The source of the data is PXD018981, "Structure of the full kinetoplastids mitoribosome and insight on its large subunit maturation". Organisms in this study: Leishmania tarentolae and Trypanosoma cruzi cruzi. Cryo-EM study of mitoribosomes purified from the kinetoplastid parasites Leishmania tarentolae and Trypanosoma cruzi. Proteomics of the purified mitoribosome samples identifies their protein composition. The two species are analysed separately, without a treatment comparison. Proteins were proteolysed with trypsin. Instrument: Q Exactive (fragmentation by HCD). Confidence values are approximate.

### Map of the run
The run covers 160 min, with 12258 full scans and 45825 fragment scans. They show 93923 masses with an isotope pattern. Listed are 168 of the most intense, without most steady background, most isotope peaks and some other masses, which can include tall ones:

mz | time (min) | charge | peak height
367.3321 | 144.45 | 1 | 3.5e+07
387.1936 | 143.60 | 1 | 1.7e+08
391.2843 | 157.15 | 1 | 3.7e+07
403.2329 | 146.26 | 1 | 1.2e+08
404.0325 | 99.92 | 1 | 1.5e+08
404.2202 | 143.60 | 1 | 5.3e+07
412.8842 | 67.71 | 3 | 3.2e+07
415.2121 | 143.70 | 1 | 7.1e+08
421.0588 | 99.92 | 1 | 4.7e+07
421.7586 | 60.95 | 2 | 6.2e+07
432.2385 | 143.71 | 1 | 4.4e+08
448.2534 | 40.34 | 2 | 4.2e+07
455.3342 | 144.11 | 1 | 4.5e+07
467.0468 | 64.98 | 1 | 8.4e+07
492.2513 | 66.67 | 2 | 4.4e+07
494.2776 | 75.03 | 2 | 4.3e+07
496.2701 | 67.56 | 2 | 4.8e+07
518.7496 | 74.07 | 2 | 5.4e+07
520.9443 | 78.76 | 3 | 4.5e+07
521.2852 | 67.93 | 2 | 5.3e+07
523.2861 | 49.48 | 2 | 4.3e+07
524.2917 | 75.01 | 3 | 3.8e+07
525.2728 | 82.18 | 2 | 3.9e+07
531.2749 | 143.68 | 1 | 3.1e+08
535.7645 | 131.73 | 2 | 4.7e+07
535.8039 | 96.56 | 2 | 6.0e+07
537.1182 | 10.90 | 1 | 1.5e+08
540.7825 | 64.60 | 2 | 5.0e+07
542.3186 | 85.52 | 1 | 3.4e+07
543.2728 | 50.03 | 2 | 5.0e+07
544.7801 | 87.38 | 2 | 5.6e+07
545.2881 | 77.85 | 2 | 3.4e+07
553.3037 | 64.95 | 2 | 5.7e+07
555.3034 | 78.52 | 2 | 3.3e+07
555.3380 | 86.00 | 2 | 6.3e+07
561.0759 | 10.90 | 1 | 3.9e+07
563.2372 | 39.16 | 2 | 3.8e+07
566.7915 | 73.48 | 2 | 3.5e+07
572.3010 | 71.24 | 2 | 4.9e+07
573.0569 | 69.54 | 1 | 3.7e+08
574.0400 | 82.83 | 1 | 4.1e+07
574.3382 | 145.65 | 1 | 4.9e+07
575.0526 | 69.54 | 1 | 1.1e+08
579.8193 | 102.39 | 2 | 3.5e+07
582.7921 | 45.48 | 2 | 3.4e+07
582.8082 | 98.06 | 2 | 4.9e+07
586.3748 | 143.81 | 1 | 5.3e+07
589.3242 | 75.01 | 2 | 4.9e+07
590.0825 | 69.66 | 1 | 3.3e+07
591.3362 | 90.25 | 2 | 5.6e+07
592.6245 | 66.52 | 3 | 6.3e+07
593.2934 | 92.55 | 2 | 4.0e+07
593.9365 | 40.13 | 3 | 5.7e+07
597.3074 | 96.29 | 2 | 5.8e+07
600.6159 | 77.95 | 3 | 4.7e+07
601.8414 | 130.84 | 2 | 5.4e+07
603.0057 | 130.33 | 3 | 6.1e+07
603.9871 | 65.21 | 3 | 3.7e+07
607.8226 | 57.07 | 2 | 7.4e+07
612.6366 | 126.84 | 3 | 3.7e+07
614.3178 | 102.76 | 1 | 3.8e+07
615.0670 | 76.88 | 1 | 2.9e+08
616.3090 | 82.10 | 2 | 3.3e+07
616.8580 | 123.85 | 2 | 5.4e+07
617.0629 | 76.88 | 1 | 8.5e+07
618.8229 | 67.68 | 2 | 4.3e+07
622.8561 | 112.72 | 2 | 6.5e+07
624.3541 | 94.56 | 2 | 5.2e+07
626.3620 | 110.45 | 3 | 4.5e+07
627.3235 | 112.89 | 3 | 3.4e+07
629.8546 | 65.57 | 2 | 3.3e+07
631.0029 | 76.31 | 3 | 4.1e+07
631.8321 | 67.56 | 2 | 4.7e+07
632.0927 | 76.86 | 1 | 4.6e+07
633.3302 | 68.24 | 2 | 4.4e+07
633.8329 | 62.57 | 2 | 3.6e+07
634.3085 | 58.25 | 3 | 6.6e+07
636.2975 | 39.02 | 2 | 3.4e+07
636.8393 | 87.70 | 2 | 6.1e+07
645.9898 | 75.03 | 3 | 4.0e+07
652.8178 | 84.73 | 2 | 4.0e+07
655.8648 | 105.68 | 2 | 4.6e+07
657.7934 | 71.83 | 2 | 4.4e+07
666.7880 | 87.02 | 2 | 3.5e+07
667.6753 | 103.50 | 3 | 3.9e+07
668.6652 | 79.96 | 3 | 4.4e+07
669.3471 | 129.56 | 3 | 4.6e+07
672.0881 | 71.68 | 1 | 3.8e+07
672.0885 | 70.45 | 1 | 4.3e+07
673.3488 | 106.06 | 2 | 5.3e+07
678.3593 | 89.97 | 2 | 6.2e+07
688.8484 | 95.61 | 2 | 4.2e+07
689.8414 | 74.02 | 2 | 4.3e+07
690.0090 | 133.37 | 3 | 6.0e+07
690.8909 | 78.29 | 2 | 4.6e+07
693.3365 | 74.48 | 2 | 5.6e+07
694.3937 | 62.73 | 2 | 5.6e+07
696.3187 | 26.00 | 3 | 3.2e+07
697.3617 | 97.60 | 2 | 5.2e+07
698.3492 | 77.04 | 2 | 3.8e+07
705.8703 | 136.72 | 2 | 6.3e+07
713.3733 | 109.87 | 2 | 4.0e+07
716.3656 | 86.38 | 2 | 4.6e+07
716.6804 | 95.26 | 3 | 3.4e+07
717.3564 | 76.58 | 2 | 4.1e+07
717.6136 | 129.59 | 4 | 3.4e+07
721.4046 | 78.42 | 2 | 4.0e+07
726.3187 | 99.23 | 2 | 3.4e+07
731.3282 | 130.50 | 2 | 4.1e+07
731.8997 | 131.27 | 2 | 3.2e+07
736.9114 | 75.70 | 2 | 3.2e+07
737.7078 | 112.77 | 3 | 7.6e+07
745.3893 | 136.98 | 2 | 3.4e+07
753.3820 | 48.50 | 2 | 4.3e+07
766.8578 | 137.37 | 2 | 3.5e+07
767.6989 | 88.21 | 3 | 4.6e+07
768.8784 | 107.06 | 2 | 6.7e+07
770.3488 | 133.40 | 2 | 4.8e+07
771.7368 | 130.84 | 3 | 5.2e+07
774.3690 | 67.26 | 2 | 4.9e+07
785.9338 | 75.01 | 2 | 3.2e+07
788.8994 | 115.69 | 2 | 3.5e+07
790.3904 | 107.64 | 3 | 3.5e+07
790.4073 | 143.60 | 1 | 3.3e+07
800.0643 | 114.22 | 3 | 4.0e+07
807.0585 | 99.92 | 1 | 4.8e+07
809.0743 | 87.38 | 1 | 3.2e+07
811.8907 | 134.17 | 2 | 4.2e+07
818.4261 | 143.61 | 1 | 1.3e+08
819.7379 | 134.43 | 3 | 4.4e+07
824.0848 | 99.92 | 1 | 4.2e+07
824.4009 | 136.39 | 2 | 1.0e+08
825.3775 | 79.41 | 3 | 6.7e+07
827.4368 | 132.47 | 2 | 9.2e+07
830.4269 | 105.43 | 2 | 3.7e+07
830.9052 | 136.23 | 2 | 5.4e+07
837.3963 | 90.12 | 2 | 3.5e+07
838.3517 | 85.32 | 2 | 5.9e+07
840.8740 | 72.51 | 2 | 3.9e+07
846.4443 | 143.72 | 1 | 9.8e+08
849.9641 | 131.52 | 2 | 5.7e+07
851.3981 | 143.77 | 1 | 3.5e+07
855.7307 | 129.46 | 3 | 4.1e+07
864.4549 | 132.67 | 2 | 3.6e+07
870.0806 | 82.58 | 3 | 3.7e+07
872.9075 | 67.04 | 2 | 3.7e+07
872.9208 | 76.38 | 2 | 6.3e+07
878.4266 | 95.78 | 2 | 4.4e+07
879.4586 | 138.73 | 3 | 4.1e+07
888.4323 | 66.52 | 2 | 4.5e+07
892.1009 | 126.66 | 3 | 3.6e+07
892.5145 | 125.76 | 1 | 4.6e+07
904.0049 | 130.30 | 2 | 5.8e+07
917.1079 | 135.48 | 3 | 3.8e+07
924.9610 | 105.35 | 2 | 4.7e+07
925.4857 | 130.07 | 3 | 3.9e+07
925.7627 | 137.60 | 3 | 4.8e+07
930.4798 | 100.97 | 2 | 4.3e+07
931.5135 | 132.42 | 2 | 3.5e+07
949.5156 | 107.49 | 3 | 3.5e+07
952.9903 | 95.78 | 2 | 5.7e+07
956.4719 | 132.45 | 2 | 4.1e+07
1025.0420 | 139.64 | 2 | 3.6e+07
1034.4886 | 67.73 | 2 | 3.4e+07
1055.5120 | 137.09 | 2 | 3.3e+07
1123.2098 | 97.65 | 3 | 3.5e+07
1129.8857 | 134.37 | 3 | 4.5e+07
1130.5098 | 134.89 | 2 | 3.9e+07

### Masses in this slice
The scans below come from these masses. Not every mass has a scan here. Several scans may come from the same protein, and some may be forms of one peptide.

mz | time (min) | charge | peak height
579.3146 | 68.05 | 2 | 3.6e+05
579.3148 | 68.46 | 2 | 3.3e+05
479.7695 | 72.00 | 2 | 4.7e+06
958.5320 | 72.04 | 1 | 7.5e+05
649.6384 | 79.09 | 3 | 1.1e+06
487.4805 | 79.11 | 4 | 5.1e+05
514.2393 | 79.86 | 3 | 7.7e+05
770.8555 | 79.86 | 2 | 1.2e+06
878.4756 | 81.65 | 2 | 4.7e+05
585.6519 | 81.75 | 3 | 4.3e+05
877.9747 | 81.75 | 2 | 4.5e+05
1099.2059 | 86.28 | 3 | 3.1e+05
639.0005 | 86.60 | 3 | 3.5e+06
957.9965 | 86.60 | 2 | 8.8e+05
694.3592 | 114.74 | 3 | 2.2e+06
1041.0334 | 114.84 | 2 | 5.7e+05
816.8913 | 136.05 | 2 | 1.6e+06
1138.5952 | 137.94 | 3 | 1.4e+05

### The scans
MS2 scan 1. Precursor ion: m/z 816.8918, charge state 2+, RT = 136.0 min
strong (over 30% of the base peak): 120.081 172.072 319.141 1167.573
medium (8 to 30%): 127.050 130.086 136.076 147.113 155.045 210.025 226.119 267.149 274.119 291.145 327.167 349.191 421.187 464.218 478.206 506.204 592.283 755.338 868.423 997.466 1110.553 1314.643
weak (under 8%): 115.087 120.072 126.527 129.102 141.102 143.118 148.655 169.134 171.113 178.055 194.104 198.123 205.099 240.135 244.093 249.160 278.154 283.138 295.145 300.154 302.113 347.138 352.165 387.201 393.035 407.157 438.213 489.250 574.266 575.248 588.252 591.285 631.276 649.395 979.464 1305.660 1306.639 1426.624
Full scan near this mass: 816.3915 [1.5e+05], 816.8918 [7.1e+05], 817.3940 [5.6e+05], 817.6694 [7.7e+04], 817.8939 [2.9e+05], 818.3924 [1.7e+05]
Annotated peaks:
ion	m/z
y1+ +K	147.11
y2+ +M	278.15
y3+ +A	349.19
y4+ +D	464.22
y6+ +YQ	755.34
y7+ +L	868.42
y8+ +E	997.47
y9+ +L	1110.55
y10+ +G	1167.57
y11+ +F	1314.64
b2+ +GN	172.07
b3+ +F	319.14
y1-H2O+	129.10
y1-NH3+	130.09
y5-H2O+	574.27
y5-NH3+	575.25
y8-H2O+	979.46
b2-NH3+	155.05
b3-NH3+	302.11
b5-NH3+	506.20
a3+	291.15
internal GL-CO	143.12
internal GL	171.11
internal FG	205.10
internal QD	244.09
internal FF-CO	267.15
internal FF	295.15
internal GLE	300.15
internal FFG	352.17
internal YQD	407.16
imm(F)	120.08
imm(Y)	136.08
What it could be:
- GNFFGLELYQDAMK [0.99]

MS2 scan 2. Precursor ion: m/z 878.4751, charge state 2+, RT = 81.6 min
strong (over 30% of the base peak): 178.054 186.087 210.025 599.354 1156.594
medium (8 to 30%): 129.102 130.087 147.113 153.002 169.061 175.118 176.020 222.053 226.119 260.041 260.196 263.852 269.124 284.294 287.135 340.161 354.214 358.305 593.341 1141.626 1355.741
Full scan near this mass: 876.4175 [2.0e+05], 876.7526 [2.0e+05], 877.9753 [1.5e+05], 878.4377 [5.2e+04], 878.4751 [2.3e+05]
Annotated peaks:
ion	m/z
y1+ +K	147.11
y2+ +I	260.20
y5+ +PNQ	599.35
y10+	1141.63
y12+ +DV	1355.74
b2+ +GQ	186.09
b3+ +T	287.14
b11+	1156.59
y1-H2O+	129.10
y1-NH3+	130.09
b2-NH3+	169.06
b3-H2O+	269.12
internal PNQ	340.16
What it could be:
- GQTIDVLGRTDPNQIK selected as M+1 [0.90]

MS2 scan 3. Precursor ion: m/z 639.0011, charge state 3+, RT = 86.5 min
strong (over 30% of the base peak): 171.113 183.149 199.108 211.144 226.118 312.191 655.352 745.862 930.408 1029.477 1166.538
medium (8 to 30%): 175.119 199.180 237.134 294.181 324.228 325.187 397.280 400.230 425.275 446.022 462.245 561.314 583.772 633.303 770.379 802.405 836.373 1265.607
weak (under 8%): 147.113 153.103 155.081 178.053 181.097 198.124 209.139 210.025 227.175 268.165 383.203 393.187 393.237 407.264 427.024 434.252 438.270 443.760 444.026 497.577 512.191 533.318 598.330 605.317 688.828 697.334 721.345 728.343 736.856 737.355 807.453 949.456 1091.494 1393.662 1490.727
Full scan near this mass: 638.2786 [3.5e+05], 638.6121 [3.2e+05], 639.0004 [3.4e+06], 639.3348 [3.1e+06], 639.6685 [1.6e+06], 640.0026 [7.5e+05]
Annotated peaks:
ion	m/z
y1+ +R	175.12
y3+ +PQ	400.23
y5+ +PT	598.33
y6+ +G	655.35
y7+ +D	770.38
y8+ +C[Carbamidomethyl]	930.41
y9+ +V	1029.48
y10+ +H	1166.54
y10++	583.77
y11+ +V	1265.61
y11++	633.30
y12+ +Q	1393.66
y12++	697.33
y13+ +P	1490.73
y13++	745.86
y14++ +I	802.41
y16+++ +PI	605.32
b2+ +TP	199.11
b3+ +I	312.19
b4+ +I	425.28
b8++	443.76
y3-NH3+	383.20
y12-NH3++	688.83
y13-H2O++	736.86
y13-NH3++	737.36
b2-H2O+	181.10
b3-H2O+	294.18
b4-H2O+	407.26
a2+	171.11
a4+	397.28
internal GP	155.08
internal PI-CO	183.15
internal PQ-CO	198.12
internal II-CO	199.18
internal VH-CO	209.14
internal PI	211.14
internal PQ	226.12
internal II	227.18
internal VH	237.13
internal PII	324.23
internal PQV	325.19
internal IPQV	438.27
internal PQVH	462.25
internal HVC[Carbamidomethyl]D	512.19
internal PQVHV	561.31
internal PQVHVC[Carbamidomethyl]	721.35
What it could be:
- TPIIPQVHVC[Carbamidomethyl]DGPTPQR [0.99]

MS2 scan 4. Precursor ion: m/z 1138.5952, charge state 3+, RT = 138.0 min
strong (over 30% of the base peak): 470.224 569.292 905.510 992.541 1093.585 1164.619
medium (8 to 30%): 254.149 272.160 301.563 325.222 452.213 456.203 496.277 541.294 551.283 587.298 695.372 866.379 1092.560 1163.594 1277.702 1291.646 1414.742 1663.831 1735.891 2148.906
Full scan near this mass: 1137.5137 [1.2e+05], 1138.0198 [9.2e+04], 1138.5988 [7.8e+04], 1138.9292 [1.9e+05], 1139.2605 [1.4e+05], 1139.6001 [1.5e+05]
Annotated peaks:
ion	m/z
y4+	496.28
y6+ +AQ	695.37
y8+ +PI	905.51
y9+ +S	992.54
y10+ +T	1093.59
y11+ +A	1164.62
y12+ +L	1277.70
y17+	1735.89
b6+	587.30
b5-H2O+	470.22
b6-H2O+	569.29
internal LGT-H2O	254.15
internal LGT	272.16
What it could be:
- SELGTVPAQEAMHTILAQSTALATSPIAQSYVK [0.90]

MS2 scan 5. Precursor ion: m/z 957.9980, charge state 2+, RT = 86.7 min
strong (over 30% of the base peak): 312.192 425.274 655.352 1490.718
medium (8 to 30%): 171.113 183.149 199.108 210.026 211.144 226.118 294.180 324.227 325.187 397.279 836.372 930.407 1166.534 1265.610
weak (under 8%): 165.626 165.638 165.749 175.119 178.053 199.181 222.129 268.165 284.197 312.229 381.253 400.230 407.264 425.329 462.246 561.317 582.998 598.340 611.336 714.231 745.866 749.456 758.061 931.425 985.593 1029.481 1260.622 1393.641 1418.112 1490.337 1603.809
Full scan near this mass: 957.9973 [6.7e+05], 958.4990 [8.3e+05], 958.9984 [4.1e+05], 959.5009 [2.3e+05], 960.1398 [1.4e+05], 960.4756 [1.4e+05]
Same neutral mass as scan 3, at another charge and at about the same time. The peaks in common include scan 3's y6+, y8+, y9+, y10+, y11+, y12+, y13+ and y13++.
Annotated peaks:
ion	m/z
y1+ +R	175.12
y3+ +PQ	400.23
y5+ +PT	598.34
y6+ +G	655.35
y8+ +C[Carbamidomethyl]D	930.41
y9+ +V	1029.48
y10+ +H	1166.53
y11+ +V	1265.61
y12+ +Q	1393.64
y13+ +P	1490.72
y13++	745.87
y14+ +I	1603.81
b2+ +TP	199.11
b3+ +I	312.19
b4+ +I	425.27
b7+ +PQV	749.46
b9+ +HV	985.59
b11+ +C[Carbamidomethyl]D	1260.62
b3-H2O+	294.18
b4-H2O+	407.26
a2+	171.11
a3+	284.20
a4+	397.28
internal PI-CO	183.15
internal PI	211.14
internal PQ	226.12
internal PII	324.23
internal PQV	325.19
internal PQVH	462.25
internal PQVHV	561.32
What it could be:
- TPIIPQVHVC[Carbamidomethyl]DGPTPQR [0.99]

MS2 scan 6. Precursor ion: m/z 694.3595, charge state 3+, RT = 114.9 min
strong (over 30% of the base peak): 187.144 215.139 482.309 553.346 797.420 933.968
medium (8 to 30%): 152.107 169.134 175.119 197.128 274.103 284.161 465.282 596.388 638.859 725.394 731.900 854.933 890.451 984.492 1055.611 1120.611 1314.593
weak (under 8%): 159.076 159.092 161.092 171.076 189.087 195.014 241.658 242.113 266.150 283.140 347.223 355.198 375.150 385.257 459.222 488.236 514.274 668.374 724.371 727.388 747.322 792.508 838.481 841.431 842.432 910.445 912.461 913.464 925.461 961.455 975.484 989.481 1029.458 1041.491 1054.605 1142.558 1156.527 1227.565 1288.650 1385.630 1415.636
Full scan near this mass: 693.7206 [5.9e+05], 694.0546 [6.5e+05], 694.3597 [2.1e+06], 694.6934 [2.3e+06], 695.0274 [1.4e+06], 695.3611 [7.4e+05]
Annotated peaks:
ion	m/z
y1+ +R	175.12
y3+ +PL	385.26
y4+ +P	482.31
y4++	241.66
y5+ +A	553.35
y6+ +D	668.37
y7+ +G	725.39
y8+ +L	838.48
y11+ +PNA	1120.61
y12++ +R	638.86
y13++ +W	731.90
y14++ +M	797.42
y15++ +D	854.93
y16++ +A	890.45
y17++ +S	933.97
y18++ +T	984.49
b2+ +LT	215.14
b5+ +SAD	488.24
b8+ +MWR	961.46
y4-NH3+	465.28
y17-NH3++	925.46
y18-H2O++	975.48
b2-H2O+	197.13
b3-H2O+	284.16
b4-H2O+	355.20
b9-NH3+	1041.49
a2+	187.14
internal SA	159.08
internal TS-CO	161.09
internal TS-H2O	171.08
internal TS	189.09
internal APP	266.15
internal SAD	274.10
internal PNA	283.14
internal TSAD	375.15
imm(W)	159.09
What it could be:
- LTSADMWRPNALGDAPPLR [0.99]
Likely also present: QRIVVPVFDLANNVTHTR, charge 3, m/z 693.72; its peaks: y4+ 514.27, b5+ 596.39, y6+ 727.39, b7+ 792.51, y7+ 841.43, y8+ 912.46, b9+ 1054.61

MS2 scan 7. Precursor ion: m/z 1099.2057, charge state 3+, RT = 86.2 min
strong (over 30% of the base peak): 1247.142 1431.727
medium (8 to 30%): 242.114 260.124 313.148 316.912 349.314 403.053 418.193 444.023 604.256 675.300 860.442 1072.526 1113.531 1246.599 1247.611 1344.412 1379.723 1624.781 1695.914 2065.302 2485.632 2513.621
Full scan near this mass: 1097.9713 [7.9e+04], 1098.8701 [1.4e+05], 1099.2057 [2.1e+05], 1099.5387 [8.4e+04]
Annotated peaks:
ion	m/z
y7+	860.44
y9+ +PD	1072.53
y12+ +PPI	1379.72
b3+ +SAT	260.12
b5+ +AS	418.19
b7+ +DA	604.26
b8+ +A	675.30
b3-H2O+	242.11
b4-H2O+	313.15
What it could be:
- SATASDAAQPSLIGDTDGEKPPIPDKETPTER selected as M+1 [0.60]

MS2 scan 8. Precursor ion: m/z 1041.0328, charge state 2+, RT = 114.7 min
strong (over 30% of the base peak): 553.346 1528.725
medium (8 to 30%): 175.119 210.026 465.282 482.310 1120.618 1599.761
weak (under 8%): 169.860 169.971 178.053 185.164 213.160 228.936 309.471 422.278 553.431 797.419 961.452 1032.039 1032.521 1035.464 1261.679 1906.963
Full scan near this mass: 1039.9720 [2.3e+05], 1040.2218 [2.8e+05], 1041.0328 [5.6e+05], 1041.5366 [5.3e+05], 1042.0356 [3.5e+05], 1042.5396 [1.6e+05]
Same neutral mass as scan 6, at another charge and at about the same time. The peaks in common include scan 6's b8+, y1+, y4+, y5+, y11+ and y14++.
Annotated peaks:
ion	m/z
y1+ +R	175.12
y4+ +PPL	482.31
y5+ +A	553.35
y11+	1120.62
y14++ +MWR	797.42
b8+	961.45
b14+	1528.73
b15+ +A	1599.76
b18+ +PPL	1906.96
y4-NH3+	465.28
precursor-H2O++	1032.04
precursor-NH3++	1032.52
What it could be:
- LTSADMWRPNALGDAPPLR [0.90]

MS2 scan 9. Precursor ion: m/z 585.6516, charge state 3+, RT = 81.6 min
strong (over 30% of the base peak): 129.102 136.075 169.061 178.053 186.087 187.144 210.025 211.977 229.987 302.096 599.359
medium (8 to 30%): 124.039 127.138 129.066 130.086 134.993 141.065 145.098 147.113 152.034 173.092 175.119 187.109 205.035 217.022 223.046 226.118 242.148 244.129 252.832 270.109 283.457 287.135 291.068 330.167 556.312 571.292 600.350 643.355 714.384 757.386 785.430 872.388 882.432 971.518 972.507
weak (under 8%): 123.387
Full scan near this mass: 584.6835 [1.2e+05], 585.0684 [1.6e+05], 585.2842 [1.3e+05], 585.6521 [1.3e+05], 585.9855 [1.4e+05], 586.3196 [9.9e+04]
Annotated peaks:
ion	m/z
y1+ +K	147.11
y5+	599.36
y6+ +D	714.38
y8+ +RT	971.52
y14++	785.43
b2+ +GQ	186.09
b3+ +T	287.14
y1-H2O+	129.10
y1-NH3+	130.09
b2-NH3+	169.06
b3-NH3+	270.11
internal TID	330.17
What it could be:
- GQTIDVLGRTDPNQIK [0.90]

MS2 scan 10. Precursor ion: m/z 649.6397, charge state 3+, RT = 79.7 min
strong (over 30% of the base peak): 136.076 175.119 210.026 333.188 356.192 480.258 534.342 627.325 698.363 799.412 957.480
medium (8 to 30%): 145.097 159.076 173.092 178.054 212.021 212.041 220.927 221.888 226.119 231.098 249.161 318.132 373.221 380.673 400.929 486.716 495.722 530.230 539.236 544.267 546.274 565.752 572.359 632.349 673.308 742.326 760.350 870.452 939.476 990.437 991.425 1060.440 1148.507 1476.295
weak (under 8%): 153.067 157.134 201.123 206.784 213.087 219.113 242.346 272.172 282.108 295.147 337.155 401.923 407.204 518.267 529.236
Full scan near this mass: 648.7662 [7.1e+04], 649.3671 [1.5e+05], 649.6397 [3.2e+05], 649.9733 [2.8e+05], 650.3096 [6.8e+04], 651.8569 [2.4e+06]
Annotated peaks:
ion	m/z
y1+ +R	175.12
y3+ +AS	333.19
y4+ +F	480.26
y5+ +F	627.33
y6+ +A	698.36
y7+ +T	799.41
y8+ +A	870.45
y9+ +S	957.48
b3+ +YSR	407.20
b4+ +H	544.27
b5+ +E	673.31
b5++	337.16
b6+ +S	760.35
b6++	380.67
b8+ +TE	990.44
b8++	495.72
b9++ +S	539.24
b10+ +A	1148.51
y9-H2O+	939.48
b6-H2O+	742.33
b8-H2O++	486.72
b9-NH3+	1060.44
b9-H2O++	530.23
b10-H2O++	565.75
internal AT-CO	145.10
internal SA	159.08
internal AT	173.09
internal TE-H2O	213.09
internal AF	219.11
internal TE	231.10
internal FF	295.15
internal EST	318.13
imm(Y)	136.08
What it could be:
- YSRHESTESATAFFASR [0.99]

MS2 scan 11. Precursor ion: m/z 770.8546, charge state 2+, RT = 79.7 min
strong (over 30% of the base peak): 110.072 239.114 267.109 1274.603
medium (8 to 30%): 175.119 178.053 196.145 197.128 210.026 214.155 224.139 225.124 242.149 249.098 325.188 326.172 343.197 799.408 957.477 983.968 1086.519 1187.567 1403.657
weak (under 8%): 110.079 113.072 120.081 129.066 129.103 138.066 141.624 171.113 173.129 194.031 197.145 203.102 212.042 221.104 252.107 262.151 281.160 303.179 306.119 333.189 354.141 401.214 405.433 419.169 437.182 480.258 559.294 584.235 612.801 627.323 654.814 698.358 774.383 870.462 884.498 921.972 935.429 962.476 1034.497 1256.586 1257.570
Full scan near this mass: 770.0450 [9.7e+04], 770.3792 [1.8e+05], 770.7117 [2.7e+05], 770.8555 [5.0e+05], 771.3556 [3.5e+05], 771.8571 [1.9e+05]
Against scan 10, the neutral mass is about 406.20 Da lighter. Shared peaks include that scan's y1+, y3+, y4+, y5+, y6+, y7+ and y9+. Moved by the same mass: scan 10's b5+ to 267.11 (b2+ here), b6+ to 354.14 (b3+ here), b8+ to 584.24 (b5+ here).
Annotated peaks:
ion	m/z
y1+ +R	175.12
y2+ +S	262.15
y3+ +A	333.19
y4+ +F	480.26
y5+ +F	627.32
y6+ +A	698.36
y7+ +T	799.41
y9+ +SA	957.48
y10+ +E	1086.52
y11+ +T	1187.57
y12+ +S	1274.60
y13+ +E	1403.66
b2+ +HE	267.11
b3+ +S	354.14
b5+ +TE	584.24
y12-H2O+	1256.59
y12-NH3+	1257.57
b2-H2O+	249.10
b4-H2O+	437.18
a2+	239.11
imm(H)	110.07
imm(F)	120.08
What it could be:
- HESTESATAFFASR [0.99]

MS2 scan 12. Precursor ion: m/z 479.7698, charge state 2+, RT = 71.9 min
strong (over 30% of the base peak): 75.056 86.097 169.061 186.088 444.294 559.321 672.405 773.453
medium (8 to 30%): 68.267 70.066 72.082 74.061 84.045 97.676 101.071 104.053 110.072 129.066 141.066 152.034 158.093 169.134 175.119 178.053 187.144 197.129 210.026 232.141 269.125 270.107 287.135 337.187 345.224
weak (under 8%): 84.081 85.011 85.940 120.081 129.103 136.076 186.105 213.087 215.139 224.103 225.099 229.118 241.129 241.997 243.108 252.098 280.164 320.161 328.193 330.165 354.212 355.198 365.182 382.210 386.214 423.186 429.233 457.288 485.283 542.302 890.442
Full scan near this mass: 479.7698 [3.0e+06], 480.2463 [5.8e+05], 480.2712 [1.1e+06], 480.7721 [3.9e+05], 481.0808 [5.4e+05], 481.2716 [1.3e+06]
Annotated peaks:
ion	m/z
y1+ +R	175.12
y2+ +G	232.14
y3+ +L	345.22
y4+ +V	444.29
y5+ +D	559.32
y5++	280.16
y6+ +I	672.41
y7+ +T	773.45
b2+ +GQ	186.09
b3+ +T	287.14
b2-NH3+	169.06
b3-H2O+	269.13
b3-NH3+	270.11
b4-H2O+	382.21
a2+	158.09
internal TI-CO	187.14
internal TI-H2O	197.13
internal TI	215.14
internal ID	229.12
internal TID	330.17
internal TIDV	429.23
imm(V)	72.08
imm(T)	74.06
imm(Q-NH3)	84.05
imm(L/I)	86.10
imm(Q)	101.07
What it could be:
- GQTIDVLGR [0.99]

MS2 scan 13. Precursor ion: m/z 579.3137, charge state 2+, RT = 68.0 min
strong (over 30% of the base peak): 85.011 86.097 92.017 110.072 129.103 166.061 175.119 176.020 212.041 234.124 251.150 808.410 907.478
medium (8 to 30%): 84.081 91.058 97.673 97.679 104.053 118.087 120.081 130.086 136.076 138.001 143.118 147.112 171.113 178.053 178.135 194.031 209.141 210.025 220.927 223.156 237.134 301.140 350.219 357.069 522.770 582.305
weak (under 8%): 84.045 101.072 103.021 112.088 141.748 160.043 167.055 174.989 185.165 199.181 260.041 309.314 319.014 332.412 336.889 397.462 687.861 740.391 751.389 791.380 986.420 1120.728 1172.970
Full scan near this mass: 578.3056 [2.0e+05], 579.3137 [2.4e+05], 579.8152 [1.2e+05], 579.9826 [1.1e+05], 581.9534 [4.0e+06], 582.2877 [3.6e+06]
Annotated peaks:
ion	m/z
y1+ +R	175.12
y5+	751.39
y6+ +G	808.41
y7+ +V	907.48
y8++ +H	522.77
b2+ +IH	251.15
b3+ +V	350.22
y6-NH3+	791.38
a2+	223.16
imm(L/I)	86.10
imm(H)	110.07
imm(R-NH3)	112.09
imm(Y)	136.08
What it could be:
- IHVGYYLHR [0.99]

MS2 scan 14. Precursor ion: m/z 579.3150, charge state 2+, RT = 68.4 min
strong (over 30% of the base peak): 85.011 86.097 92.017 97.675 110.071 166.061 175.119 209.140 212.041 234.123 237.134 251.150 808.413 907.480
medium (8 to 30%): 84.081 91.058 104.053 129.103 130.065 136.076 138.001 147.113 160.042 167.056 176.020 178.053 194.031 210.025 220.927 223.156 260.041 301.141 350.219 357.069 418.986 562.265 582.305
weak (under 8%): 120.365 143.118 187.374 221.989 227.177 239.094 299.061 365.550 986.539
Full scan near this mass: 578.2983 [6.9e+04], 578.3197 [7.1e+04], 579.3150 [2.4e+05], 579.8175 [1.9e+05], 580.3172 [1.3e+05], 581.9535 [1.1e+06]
Same precursor as scan 13 and at about the same time. Recurring here: that scan's b2+, b3+, y1+, y6+ and y7+.
Annotated peaks:
ion	m/z
y1+ +R	175.12
y6+	808.41
y7+ +V	907.48
b2+ +IH	251.15
b3+ +V	350.22
a2+	223.16
imm(L/I)	86.10
imm(H)	110.07
imm(Y)	136.08
What it could be:
- IHVGYYLHR [0.90]

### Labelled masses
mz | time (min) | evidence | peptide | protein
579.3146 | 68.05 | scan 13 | IHVGYYLHR | Large ribosomal subunit protein mL46 N-terminal domain-containing protein (A0A640KA56)
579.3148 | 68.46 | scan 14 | IHVGYYLHR | Large ribosomal subunit protein mL46 N-terminal domain-containing protein (A0A640KA56)
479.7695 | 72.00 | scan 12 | GQTIDVLGR | Large ribosomal subunit protein mL46 N-terminal domain-containing protein (A0A640KA56)
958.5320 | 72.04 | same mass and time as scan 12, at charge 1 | GQTIDVLGR | Large ribosomal subunit protein mL46 N-terminal domain-containing protein (A0A640KA56)
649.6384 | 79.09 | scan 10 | YSRHESTESATAFFASR | Large ribosomal subunit protein mL46 N-terminal domain-containing protein (A0A640KA56)
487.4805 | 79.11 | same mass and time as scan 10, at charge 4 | YSRHESTESATAFFASR | Large ribosomal subunit protein mL46 N-terminal domain-containing protein (A0A640KA56)
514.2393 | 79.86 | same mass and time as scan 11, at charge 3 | HESTESATAFFASR | Large ribosomal subunit protein mL46 N-terminal domain-containing protein (A0A640KA56)
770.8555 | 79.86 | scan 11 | HESTESATAFFASR | Large ribosomal subunit protein mL46 N-terminal domain-containing protein (A0A640KA56)
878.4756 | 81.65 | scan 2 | GQTIDVLGRTDPNQIK selected as M+1 | Large ribosomal subunit protein mL46 N-terminal domain-containing protein (A0A640KA56)
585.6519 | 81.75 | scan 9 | GQTIDVLGRTDPNQIK | Large ribosomal subunit protein mL46 N-terminal domain-containing protein (A0A640KA56)
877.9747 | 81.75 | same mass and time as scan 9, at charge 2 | GQTIDVLGRTDPNQIK | Large ribosomal subunit protein mL46 N-terminal domain-containing protein (A0A640KA56)
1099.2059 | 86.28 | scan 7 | SATASDAAQPSLIGDTDGEKPPIPDKETPTER selected as M+1 (uncertain) | Mitochondrial RNA binding protein (A0A640KQ89), if the peptide is right
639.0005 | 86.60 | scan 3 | TPIIPQVHVC[Carbamidomethyl]DGPTPQR | Large ribosomal subunit protein mL46 N-terminal domain-containing protein (A0A640KA56)
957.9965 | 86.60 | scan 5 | TPIIPQVHVC[Carbamidomethyl]DGPTPQR | Large ribosomal subunit protein mL46 N-terminal domain-containing protein (A0A640KA56)
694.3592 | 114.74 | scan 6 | LTSADMWRPNALGDAPPLR | Large ribosomal subunit protein mL46 N-terminal domain-containing protein (A0A640KA56)
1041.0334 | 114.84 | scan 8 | LTSADMWRPNALGDAPPLR | Large ribosomal subunit protein mL46 N-terminal domain-containing protein (A0A640KA56)
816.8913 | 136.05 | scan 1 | GNFFGLELYQDAMK | Large ribosomal subunit protein mL46 N-terminal domain-containing protein (A0A640KA56)
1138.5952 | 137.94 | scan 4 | SELGTVPAQEAMHTILAQSTALATSPIAQSYVK | Mitochondrial RNA binding protein (A0A640KQ89)

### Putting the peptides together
- Scans 1, 2, 3, 5, 6, 8, 9, 10, 11, 12, 13 and 14: 8 peptides of Large ribosomal subunit protein mL46 N-terminal domain-containing protein (LtaPh_0600300, A0A640KA56). These scans cover residues 122-147, 173-219 and 231-249 of its 382 residues.